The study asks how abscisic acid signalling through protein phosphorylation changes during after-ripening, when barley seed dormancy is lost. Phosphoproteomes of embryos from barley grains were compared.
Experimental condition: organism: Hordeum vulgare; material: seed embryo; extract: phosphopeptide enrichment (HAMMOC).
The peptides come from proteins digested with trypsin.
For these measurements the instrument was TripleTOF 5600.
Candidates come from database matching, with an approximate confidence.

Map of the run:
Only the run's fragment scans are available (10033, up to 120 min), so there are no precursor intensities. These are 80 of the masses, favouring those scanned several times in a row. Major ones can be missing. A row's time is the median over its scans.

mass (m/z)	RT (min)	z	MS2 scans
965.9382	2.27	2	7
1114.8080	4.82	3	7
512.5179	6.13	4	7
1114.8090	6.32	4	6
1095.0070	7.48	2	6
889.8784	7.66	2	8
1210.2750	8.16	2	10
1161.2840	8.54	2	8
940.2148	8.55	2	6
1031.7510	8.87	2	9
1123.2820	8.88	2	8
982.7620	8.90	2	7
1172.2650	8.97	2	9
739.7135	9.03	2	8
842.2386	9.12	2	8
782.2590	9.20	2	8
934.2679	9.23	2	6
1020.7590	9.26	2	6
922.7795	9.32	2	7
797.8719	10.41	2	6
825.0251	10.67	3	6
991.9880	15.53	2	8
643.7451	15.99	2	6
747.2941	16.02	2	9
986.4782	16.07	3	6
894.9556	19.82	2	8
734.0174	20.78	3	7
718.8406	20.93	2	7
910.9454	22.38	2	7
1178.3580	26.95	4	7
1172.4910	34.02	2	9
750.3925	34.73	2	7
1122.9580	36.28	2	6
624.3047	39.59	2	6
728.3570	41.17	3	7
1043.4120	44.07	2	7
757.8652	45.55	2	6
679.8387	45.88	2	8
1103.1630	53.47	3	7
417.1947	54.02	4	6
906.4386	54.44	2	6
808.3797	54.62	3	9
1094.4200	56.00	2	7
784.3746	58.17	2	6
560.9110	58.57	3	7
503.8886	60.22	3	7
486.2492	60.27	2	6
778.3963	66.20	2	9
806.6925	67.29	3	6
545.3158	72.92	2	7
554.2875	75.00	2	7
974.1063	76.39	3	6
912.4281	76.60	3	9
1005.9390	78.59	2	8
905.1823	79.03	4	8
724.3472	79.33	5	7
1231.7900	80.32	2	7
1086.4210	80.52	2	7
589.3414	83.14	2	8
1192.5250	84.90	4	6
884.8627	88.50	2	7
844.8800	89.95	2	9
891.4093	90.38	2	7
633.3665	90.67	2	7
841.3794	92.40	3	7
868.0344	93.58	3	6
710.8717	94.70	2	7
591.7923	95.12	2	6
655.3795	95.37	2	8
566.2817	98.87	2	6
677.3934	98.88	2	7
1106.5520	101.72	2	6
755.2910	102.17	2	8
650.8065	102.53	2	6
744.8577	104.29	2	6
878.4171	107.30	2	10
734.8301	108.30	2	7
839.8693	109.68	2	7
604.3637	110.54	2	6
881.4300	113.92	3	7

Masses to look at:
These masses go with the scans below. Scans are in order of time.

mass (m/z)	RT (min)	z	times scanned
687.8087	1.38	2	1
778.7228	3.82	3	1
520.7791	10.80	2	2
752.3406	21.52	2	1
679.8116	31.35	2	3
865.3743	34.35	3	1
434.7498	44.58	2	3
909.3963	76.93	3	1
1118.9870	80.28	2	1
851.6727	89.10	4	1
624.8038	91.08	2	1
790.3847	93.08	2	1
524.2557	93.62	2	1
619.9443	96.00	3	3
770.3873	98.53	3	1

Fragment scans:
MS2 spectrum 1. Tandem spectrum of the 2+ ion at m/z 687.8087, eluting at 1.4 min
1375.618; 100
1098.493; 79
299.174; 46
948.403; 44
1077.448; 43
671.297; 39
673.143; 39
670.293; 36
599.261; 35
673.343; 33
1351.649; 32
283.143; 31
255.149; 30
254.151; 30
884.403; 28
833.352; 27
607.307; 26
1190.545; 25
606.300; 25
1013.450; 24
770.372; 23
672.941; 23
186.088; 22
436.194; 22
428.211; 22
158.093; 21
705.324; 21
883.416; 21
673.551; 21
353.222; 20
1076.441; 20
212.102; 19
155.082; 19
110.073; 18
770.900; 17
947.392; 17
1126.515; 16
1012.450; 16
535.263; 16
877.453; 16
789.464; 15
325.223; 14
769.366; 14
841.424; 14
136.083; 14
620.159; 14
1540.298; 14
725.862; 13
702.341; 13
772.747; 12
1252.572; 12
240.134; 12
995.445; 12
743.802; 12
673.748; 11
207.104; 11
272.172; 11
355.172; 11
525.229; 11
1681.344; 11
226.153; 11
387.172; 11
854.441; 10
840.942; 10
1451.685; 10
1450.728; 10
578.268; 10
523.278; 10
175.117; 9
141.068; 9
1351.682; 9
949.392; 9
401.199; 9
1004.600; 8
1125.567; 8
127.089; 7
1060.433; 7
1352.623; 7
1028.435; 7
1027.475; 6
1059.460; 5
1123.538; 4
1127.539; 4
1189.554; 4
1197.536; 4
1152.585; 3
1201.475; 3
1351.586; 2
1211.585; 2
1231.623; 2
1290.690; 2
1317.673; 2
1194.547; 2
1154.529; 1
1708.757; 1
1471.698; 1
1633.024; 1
Top hit: NALENYAYNM(ox)R (0.99)
Fragment ions: a2 158.093 | y1 175.117 | b2 186.088 | b3 299.174 | b4 428.211 | y3 436.194 | b5-NH3 525.229 | y4-CH4SO 535.263 | y4 599.261 | y5-CH4SO 606.300 | y5 670.293 | b6 705.324 | y6 833.352 | y7 947.392 | y8 1076.441 | y9 1189.554

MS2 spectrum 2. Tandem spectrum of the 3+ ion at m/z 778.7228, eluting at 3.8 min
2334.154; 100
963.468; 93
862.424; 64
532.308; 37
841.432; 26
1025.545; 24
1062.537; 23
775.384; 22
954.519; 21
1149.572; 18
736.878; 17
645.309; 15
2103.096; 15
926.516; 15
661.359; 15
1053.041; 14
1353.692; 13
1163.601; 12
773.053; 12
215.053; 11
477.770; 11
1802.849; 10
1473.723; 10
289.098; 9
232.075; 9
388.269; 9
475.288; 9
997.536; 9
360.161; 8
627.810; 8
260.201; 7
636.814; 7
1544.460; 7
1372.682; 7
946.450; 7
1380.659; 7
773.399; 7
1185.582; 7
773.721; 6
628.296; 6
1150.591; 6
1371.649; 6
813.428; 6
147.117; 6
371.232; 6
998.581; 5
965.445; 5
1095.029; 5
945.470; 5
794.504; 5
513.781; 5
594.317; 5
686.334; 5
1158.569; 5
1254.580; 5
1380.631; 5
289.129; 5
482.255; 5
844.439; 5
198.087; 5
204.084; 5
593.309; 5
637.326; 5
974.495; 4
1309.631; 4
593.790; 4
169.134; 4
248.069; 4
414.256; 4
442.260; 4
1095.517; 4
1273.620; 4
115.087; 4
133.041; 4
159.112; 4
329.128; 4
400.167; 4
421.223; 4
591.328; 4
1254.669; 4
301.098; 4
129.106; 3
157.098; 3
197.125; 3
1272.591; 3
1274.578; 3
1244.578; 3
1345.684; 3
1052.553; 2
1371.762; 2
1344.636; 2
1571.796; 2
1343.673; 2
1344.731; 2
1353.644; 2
Top hit: AC(cam)GVTRPVIAC(cam)SVTSNEGSQLK (0.99)
Fragment ions: int GV 157.098 | a2 204.084 | b2 232.075 | int C(cam)S 248.069 | y2 260.201 | b3 289.098 | y3-NH3 371.232 | b8++ 421.223 | y4 475.288 | b9++ 477.770 | y5 532.308 | b11++ 593.309 | b12-H2O++ 627.810 | b6-NH3 628.296 | b12++ 636.814 | b6 645.309 | y6 661.359 | b13++ 686.334 | b14++ 736.878 | p-NH3+++ 773.053 | y7 775.384 | b8 841.432 | y8 862.424 | y9-H2O 945.470 | y9-NH3 946.450 | b9 954.519 | y9 963.468 | b19-NH3++ 965.445 | b10 1025.545 | y10 1062.537 | y11 1149.572 | b11 1185.582 | y12 1309.631 | b13-H2O 1353.692 | y13 1380.631 | b17 1802.849 | y20 2103.096 | p 2334.154

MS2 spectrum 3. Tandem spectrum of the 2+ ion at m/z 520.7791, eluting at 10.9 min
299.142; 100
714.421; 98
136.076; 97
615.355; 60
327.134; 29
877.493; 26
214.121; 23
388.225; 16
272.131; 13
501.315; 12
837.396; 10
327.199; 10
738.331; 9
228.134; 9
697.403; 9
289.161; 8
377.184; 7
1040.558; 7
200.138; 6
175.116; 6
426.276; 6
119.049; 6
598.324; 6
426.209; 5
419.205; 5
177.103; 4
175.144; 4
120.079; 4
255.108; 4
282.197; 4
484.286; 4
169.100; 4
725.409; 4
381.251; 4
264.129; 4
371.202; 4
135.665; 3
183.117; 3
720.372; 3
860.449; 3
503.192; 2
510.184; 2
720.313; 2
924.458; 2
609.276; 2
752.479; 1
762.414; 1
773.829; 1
Top hit: YYVNLVNR (0.99)
Fragment ions: imm(Y) 136.076 | y1 175.116 | int NL-CO 200.138 | int VN 214.121 | int NL 228.134 | y2-NH3 272.131 | y2 289.161 | a2 299.142 | b2 327.134 | y3-NH3 371.202 | int YVN 377.184 | y3 388.225 | b3 426.209 | y4-NH3 484.286 | y4 501.315 | y5-NH3 598.324 | y5 615.355 | y6-NH3 697.403 | y6 714.421 | y7-NH3 860.449 | y7 877.493 | p 1040.558

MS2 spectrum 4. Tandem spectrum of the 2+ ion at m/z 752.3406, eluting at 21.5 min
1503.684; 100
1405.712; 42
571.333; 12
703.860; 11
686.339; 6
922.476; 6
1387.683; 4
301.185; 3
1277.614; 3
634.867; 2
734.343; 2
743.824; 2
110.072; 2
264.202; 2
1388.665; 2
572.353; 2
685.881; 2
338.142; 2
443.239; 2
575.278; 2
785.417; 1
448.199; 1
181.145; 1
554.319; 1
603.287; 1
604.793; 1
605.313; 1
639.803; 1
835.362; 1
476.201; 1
Top hit: AGS(ph)GTQHVDNRPGK (0.60) or AGSGT(ph)QHVDNRPGK (0.30)
Fragment ions (best match): imm(H) 110.072 | y3 301.185 | y5 571.333 | p-NH3++ 743.824 | y7 785.417 | b9-H3PO4 835.362 | y8 922.476 | y12-H3PO4 1277.614

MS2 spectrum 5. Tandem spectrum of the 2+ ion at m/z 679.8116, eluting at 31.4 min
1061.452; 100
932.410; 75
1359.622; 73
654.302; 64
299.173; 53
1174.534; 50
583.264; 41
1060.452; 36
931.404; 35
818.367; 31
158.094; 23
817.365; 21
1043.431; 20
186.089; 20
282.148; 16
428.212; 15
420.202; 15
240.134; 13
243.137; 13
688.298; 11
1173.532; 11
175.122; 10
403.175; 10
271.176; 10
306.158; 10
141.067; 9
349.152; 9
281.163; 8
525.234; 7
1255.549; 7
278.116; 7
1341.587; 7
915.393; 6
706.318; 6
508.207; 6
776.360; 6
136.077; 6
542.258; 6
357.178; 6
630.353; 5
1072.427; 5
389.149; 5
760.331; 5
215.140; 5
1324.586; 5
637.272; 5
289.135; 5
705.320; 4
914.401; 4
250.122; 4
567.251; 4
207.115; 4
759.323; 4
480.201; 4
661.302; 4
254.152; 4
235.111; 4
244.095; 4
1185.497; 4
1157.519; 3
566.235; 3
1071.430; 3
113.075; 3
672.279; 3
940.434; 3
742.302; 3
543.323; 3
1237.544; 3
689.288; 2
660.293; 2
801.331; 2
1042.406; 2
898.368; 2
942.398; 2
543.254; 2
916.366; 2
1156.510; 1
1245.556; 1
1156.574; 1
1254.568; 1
Against scan 1, the neutral mass is about 15.99 Da lighter. Shared peaks include scan 1's b2, b3, b4, b6 and y1. Moved by the same mass: scan 1's y3 to 420.202, y4 to 583.264, y5 to 654.302, y6 to 817.365, y7 to 931.404.
Top hit: NALENYAYNMR (0.99)
Fragment ions: imm(Y) 136.077 | a2 158.094 | y1 175.122 | b2 186.089 | int EN 244.095 | a3 271.176 | int NY 278.116 | b3-H2O 281.163 | b3-NH3 282.148 | y2-NH3 289.135 | b3 299.173 | y2 306.158 | int NYA 349.152 | int LEN 357.178 | y3-NH3 403.175 | y3 420.202 | b4 428.212 | b5-NH3 525.234 | b5 542.258 | y4-NH3 566.235 | y4 583.264 | y5-NH3 637.272 | y5 654.302 | b6-NH3 688.298 | b6 705.320 | b7-NH3 759.323 | b7 776.360 | y6 817.365 | y7 931.404 | y8-NH3 1043.431 | y8 1060.452 | y9-NH3 1156.510 | y9 1173.532

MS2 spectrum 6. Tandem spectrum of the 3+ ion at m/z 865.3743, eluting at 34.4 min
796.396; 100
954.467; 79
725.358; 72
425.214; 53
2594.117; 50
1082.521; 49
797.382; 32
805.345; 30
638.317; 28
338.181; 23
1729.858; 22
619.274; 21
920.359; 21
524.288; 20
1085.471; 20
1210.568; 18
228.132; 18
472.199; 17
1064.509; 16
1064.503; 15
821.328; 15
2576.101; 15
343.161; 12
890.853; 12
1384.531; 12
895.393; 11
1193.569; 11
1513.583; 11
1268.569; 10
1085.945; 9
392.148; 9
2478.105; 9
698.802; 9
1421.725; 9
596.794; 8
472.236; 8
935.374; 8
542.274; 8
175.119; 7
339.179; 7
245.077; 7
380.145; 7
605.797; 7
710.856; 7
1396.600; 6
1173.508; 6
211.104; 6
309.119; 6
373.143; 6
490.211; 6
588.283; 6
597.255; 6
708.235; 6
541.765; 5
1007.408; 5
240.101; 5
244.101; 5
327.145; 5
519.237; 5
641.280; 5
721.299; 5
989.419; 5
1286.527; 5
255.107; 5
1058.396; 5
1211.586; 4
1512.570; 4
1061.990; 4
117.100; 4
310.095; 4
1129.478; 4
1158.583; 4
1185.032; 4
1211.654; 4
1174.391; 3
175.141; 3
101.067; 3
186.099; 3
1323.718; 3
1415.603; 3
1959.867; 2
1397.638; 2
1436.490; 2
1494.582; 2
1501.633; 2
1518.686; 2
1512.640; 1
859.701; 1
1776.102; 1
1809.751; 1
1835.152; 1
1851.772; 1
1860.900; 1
Top hit: VQDEFGEDSS(ph)PLQQSAASNVSYR (0.90) or VQDEFGEDS(ph)SPLQQSAASNVSYR (0.10)
Fragment ions (best match): y1 175.119 | b2-NH3 211.104 | b2 228.132 | int DE 245.077 | y2 338.181 | b3 343.161 | int DEF 392.148 | y3 425.214 | b4 472.199 | y4 524.288 | y10++ 541.765 | y11-H2O++ 596.794 | y11++ 605.797 | b5 619.274 | y5 638.317 | y13++ 710.856 | y6 725.358 | y7 796.396 | b7 805.345 | p-NH3+++ 859.701 | y16++ 895.393 | b8 920.359 | y9 954.467 | b9 1007.408 | y10-H2O 1064.509 | y10 1082.521 | b10 1174.391 | y11-NH3 1193.569 | y11 1210.568 | b12 1384.531 | b13-H2O 1494.582 | b13 1512.570 | b17-H2O 1851.772 | p 2594.117

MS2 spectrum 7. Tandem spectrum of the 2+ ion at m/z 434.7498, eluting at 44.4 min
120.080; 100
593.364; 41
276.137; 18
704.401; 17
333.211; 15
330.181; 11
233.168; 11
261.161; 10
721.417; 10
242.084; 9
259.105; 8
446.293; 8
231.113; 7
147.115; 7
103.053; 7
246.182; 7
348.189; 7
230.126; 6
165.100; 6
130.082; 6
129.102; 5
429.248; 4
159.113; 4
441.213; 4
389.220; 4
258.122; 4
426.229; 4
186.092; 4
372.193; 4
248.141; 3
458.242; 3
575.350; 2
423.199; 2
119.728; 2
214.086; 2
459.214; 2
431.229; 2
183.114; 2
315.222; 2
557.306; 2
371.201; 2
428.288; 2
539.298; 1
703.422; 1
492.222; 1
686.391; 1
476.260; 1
Top hit: FQFLSVK (0.90)
Fragment ions: imm(F) 120.080 | y1-H2O 129.102 | y1 147.115 | y2 246.182 | a2 248.141 | b2-H2O 258.122 | b2-NH3 259.105 | b2 276.137 | int FLS-H2O 330.181 | y3 333.211 | int FLS 348.189 | int QFL 389.220 | b3 423.199 | p-NH3++ 426.229 | y4-H2O 428.288 | y4 446.293 | y5-H2O 575.350 | y5 593.364 | y6-H2O 703.422 | y6-NH3 704.401 | y6 721.417

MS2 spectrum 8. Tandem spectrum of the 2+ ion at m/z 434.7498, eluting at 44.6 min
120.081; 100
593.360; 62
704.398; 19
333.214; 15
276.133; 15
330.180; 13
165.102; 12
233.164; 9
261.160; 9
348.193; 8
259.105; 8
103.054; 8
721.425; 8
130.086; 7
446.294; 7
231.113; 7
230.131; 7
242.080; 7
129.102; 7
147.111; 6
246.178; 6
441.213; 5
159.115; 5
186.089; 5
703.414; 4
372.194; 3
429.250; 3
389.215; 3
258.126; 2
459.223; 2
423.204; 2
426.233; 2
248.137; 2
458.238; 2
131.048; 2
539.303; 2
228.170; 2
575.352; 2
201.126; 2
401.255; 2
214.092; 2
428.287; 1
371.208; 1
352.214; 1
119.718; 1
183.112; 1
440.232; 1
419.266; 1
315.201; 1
The same precursor as scan 7 and at about the same time. The peaks in common include that scan's b2, b3, y1, y2, y3, y4, y5 and y6.
Top hit: FQFLSVK (0.90)
Fragment ions: imm(F) 120.081 | y1-H2O 129.102 | y1-NH3 130.086 | y1 147.111 | y2-H2O 228.170 | int FL-CO 233.164 | y2 246.178 | a2 248.137 | b2-H2O 258.126 | b2-NH3 259.105 | int FL 261.160 | b2 276.133 | y3-H2O 315.201 | int FLS-H2O 330.180 | y3 333.214 | int FLS 348.193 | y6-H2O++ 352.214 | int QFL 389.215 | b3 423.204 | p-NH3++ 426.233 | y4-H2O 428.287 | y4 446.294 | y5-H2O 575.352 | y5 593.360 | y6-H2O 703.414 | y6-NH3 704.398 | y6 721.425

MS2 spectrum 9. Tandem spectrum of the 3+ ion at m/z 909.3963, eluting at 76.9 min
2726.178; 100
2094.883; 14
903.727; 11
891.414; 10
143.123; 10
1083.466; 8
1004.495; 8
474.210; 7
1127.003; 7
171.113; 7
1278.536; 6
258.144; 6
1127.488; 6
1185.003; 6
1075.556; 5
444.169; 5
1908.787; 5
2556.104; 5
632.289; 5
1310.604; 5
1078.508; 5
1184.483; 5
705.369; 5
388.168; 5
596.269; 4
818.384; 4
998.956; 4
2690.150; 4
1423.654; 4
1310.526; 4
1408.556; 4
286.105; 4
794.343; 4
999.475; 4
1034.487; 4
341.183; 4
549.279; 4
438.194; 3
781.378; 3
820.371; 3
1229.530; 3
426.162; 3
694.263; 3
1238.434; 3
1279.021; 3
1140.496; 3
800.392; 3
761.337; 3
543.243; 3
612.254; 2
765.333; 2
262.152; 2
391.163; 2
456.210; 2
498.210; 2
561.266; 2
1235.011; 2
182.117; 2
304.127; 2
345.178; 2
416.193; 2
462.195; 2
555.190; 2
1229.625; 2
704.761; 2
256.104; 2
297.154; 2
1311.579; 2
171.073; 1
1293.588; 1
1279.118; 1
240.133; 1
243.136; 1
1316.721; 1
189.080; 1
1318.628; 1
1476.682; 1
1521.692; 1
Top hit: GISTDSASVNC(cam)LLGLEDDNAS(ph)QHSR (0.85) or GISTDSASVNC(cam)LLGLEDDNASQHS(ph)R (0.15)
Fragment ions (best match): b2 171.113 | b3-H2O 240.133 | b3 258.144 | y2 262.152 | b4-H2O 341.183 | int SASV 345.178 | b5-H2O 456.210 | b6-H2O 543.243 | b7 632.289 | y5 694.263 | y7-H3PO4 781.378 | b9-H2O 800.392 | b9 818.384 | p-NH3+++ 903.727 | y18-H3PO4++ 998.956 | y19-H3PO4++ 1034.487 | y19++ 1083.466 | y20++ 1127.003 | y21++ 1184.483 | y23-H3PO4++ 1229.530 | y22++ 1235.011 | y10 1238.434 | y23++ 1278.536 | b13 1318.628 | y12 1408.556 | y13-H3PO4 1423.654 | y16 1908.787 | y18 2094.883 | y23 2556.104 | p 2726.178

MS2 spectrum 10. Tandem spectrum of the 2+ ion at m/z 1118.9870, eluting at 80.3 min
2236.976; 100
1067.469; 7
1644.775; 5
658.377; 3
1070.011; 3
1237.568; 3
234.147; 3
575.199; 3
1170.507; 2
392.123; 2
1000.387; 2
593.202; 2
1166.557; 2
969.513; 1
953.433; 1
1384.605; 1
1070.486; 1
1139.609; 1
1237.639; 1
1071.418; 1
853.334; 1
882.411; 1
Top hit: MMESNPYFAVNAGS(ph)PLDVSK (0.99)
Fragment ions: y2 234.147 | b3 392.123 | b5-H2O 575.199 | b5 593.202 | y6 658.377 | b7 853.334 | y8 882.411 | y9 953.433 | y10-H3PO4 969.513 | b8 1000.387 | y10 1067.469 | p-H3PO4++ 1070.011 | b9 1071.418 | y12-H3PO4 1139.609 | y11 1166.557 | b10 1170.507 | y12 1237.568 | y15 1644.775 | p 2236.976

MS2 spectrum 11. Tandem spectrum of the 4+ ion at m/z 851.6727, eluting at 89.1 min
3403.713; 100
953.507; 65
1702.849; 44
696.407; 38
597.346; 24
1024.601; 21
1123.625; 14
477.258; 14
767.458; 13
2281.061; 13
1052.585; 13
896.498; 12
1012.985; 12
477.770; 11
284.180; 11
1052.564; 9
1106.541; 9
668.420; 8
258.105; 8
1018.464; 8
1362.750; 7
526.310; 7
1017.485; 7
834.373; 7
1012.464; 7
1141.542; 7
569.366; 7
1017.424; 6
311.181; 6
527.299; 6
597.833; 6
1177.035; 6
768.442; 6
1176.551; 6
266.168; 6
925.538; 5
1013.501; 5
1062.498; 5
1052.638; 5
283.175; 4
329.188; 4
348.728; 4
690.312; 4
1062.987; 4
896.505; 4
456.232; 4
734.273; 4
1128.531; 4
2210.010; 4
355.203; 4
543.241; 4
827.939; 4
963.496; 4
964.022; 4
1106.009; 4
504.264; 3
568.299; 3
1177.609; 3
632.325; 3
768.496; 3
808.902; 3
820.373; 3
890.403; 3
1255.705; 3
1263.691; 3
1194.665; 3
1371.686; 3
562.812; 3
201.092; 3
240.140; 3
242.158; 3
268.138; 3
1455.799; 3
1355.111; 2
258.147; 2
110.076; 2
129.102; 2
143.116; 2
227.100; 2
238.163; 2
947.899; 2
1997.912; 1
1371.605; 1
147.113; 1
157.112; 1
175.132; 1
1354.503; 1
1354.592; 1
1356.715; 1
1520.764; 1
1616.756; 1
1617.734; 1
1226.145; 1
Top hit: RQLQAVAEGVAASVLQS(ph)PFPEKPTEFSGDHK (0.75) or RQLQAVAEGVAAS(ph)VLQSPFPEKPTEFSGDHK (0.10)
Fragment ions (best match): y1-H2O 129.102 | y1 147.113 | int ASV 258.147 | b2-NH3 268.138 | b9++ 477.258 | b4 526.310 | b5 597.346 | b12++ 597.833 | a6 668.420 | y6 690.312 | b6 696.407 | b7 767.458 | b8 896.498 | b9 953.507 | y17++ 1012.464 | b10 1052.585 | b11 1123.625 | y10-NH3 1128.531 | y21++ 1176.551 | b12 1194.665 | b13-H2O 1263.691 | b14-H2O 1362.750 | y19 2210.010 | y20 2281.061

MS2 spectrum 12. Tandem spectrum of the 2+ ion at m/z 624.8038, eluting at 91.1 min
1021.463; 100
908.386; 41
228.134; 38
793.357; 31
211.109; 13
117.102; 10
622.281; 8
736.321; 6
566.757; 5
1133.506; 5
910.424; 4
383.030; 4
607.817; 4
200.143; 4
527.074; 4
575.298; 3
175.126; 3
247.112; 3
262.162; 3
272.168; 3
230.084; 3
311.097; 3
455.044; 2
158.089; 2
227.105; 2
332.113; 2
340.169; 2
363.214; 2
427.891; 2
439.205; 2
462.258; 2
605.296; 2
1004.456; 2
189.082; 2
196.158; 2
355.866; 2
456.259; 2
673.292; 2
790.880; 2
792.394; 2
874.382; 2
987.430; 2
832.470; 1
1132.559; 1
Top hit: VQIDGNC(cam)VTSR (0.90)
Fragment ions: y1-NH3 158.089 | a2 200.143 | b2-NH3 211.109 | b2 228.134 | y4 462.258 | y10-NH3++ 566.757 | y7 793.357 | y8 908.386 | y9-NH3 1004.456 | y9 1021.463

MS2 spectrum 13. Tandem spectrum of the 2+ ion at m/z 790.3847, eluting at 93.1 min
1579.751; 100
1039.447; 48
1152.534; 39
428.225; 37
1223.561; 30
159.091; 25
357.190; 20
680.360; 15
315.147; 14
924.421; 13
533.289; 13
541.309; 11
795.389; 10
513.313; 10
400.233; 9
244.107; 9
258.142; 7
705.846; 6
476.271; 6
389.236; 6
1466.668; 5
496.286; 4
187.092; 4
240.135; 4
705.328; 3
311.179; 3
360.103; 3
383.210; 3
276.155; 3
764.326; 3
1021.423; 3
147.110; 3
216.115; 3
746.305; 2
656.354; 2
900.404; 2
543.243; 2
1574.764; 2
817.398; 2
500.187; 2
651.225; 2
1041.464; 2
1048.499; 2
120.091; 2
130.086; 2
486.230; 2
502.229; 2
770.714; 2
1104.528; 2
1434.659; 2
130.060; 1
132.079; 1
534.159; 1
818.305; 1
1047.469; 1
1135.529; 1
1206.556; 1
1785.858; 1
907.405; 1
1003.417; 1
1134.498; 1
Top hit: LGWAIDEDFGSIEK (0.99)
Fragment ions: y1-NH3 130.086 | y1 147.110 | imm(W) 159.091 | int GW 244.107 | y2-H2O 258.142 | y2 276.155 | b3 357.190 | int DED 360.103 | y3 389.236 | a4 400.233 | b4 428.225 | y4 476.271 | int WAID 486.230 | a5 513.313 | y5 533.289 | b5 541.309 | y6 680.360 | y12++ 705.328 | y7 795.389 | b8 900.404 | y8-NH3 907.405 | y8 924.421 | y9-H2O 1021.423 | y9 1039.447 | b9 1047.469 | y10 1152.534 | y11-NH3 1206.556 | y11 1223.561 | y13 1466.668 | p 1579.751

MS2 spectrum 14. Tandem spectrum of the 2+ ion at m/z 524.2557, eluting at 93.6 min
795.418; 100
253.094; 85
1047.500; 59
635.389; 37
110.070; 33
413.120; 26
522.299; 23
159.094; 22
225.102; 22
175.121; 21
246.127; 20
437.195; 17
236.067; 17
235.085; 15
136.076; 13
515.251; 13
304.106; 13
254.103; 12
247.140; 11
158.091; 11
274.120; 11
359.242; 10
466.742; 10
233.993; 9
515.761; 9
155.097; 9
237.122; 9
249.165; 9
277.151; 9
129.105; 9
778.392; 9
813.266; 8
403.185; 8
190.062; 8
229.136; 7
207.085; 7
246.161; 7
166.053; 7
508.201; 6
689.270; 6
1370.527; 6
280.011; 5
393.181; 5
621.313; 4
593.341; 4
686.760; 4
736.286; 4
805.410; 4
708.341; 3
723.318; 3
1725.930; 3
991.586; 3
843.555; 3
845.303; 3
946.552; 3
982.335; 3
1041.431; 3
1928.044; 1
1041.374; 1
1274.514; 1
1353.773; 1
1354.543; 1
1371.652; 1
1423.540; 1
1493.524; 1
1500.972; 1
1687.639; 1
Top hit: DHC(cam)LYLAR (0.99)
Fragment ions: imm(H) 110.070 | imm(Y) 136.076 | y1-NH3 158.091 | y1 175.121 | a2 225.102 | b2-H2O 235.085 | int C(cam)L-CO 246.127 | b2 253.094 | int C(cam)L 274.120 | y3 359.242 | b3 413.120 | b7++ 437.195 | y7++ 466.742 | b4-H2O 508.201 | p-H2O++ 515.251 | y4 522.299 | y5 635.389 | b5 689.270 | y6-NH3 778.392 | y6 795.418 | p 1047.500

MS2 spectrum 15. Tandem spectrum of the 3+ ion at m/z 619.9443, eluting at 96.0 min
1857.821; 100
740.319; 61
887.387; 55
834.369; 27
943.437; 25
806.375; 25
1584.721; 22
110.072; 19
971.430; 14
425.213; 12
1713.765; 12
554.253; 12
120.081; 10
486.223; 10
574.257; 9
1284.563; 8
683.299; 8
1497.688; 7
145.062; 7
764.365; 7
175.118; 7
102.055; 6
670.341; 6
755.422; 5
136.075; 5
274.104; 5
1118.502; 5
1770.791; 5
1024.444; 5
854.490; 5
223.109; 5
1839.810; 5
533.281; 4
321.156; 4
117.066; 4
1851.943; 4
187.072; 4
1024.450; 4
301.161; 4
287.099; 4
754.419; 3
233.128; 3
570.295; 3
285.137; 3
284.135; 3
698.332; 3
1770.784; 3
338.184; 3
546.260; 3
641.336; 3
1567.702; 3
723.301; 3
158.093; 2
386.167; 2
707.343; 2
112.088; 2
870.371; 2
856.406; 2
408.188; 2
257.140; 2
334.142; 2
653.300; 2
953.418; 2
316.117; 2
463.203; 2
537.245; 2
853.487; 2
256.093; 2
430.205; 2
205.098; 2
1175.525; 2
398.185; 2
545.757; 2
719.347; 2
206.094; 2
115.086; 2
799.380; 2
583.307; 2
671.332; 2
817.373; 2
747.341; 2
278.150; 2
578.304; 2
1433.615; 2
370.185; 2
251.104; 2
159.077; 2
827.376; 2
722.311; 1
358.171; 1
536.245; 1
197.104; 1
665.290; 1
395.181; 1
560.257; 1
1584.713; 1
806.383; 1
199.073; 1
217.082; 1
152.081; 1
Top hit: SGESGRPYHFGEESYR (0.99)
Fragment ions: imm(E) 102.055 | imm(H) 110.072 | imm(R-NH3) 112.088 | a2 117.066 | imm(F) 120.081 | imm(Y) 136.075 | b2 145.062 | y1-NH3 158.093 | int GE-CO 159.077 | y1 175.118 | int GE 187.072 | int ES-H2O 199.073 | int FG 205.098 | int ES 217.082 | int SY-CO 223.109 | int SY 251.104 | b3-H2O 256.093 | int HF-CO 257.140 | b3 274.104 | int HF 285.137 | int SGR 301.161 | int GEE 316.117 | y2-NH3 321.156 | int FGE 334.142 | y2 338.184 | int PYH 398.185 | y3-NH3 408.188 | y3 425.213 | int ESGR 430.205 | b9++ 486.223 | y4-H2O 536.245 | a6 546.260 | y4 554.253 | b6 574.257 | b7-H2O 653.300 | y5-H2O 665.290 | y5 683.299 | y6-H2O 722.311 | y6-NH3 723.301 | y6 740.319 | a8 806.383 | b8 834.369 | y7-NH3 870.371 | y7 887.387 | a9 943.437 | b9-H2O 953.418 | b9 971.430 | y8 1024.450 | b10 1118.502 | b11 1175.525 | y10 1284.563 | b13 1433.615 | y12 1497.688 | y13-NH3 1567.702 | y13 1584.721 | y14 1713.765 | y15 1770.784 | p 1857.821

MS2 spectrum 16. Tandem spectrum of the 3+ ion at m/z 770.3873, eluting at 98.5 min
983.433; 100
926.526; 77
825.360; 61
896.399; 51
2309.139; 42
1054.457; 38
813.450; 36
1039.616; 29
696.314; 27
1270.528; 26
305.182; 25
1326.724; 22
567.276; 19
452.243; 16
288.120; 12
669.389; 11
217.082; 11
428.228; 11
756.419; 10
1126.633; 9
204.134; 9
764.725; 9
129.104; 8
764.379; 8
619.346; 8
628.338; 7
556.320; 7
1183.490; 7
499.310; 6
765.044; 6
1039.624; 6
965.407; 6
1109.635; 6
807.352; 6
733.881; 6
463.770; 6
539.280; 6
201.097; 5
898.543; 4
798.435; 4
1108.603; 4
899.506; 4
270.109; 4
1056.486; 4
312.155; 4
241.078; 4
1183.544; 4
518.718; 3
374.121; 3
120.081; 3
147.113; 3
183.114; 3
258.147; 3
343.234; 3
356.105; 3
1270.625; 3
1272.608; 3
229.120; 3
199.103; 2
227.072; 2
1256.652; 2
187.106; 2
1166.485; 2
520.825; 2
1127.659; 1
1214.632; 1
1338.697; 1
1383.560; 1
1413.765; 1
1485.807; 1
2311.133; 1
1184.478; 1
Top hit: KLDAQLSGLLSEASAEEDFTGK (0.99)
Fragment ions: imm(F) 120.081 | y1 147.113 | y2-NH3 187.106 | y2 204.134 | int SE 217.082 | int LD 229.120 | int SEA-H2O 270.109 | int SEA 288.120 | y3 305.182 | int EED-H2O 356.105 | int EED 374.121 | y4 452.243 | b9++ 463.770 | b5-NH3 539.280 | b5 556.320 | y5 567.276 | b12-H2O++ 619.346 | b12++ 628.338 | b6 669.389 | y6 696.314 | b15-H2O++ 733.881 | b7 756.419 | p-H2O+++ 764.379 | p-NH3+++ 764.725 | y7-H2O 807.352 | b8 813.450 | y7 825.360 | y8 896.399 | b9 926.526 | y9-H2O 965.407 | y9 983.433 | b10 1039.616 | y10 1054.457 | b11-NH3 1109.635 | b11 1126.633 | y11-NH3 1166.485 | y11 1183.490 | y12 1270.528 | b13 1326.724 | b14 1413.765 | p 2309.139

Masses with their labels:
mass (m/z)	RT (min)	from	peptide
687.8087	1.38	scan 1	NALENYAYNM(ox)R
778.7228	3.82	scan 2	AC(cam)GVTRPVIAC(cam)SVTSNEGSQLK
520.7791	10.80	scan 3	YYVNLVNR
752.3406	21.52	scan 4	AGS(ph)GTQHVDNRPGK (site uncertain)
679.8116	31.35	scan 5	NALENYAYNMR
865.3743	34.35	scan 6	VQDEFGEDSS(ph)PLQQSAASNVSYR (site uncertain)
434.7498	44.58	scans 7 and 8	FQFLSVK
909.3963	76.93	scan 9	GISTDSASVNC(cam)LLGLEDDNAS(ph)QHSR (site uncertain)
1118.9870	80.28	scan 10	MMESNPYFAVNAGS(ph)PLDVSK
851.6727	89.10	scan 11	RQLQAVAEGVAASVLQS(ph)PFPEKPTEFSGDHK (site uncertain)
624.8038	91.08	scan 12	VQIDGNC(cam)VTSR
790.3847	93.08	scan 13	LGWAIDEDFGSIEK
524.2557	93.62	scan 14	DHC(cam)LYLAR
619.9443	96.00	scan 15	SGESGRPYHFGEESYR
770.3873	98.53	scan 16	KLDAQLSGLLSEASAEEDFTGK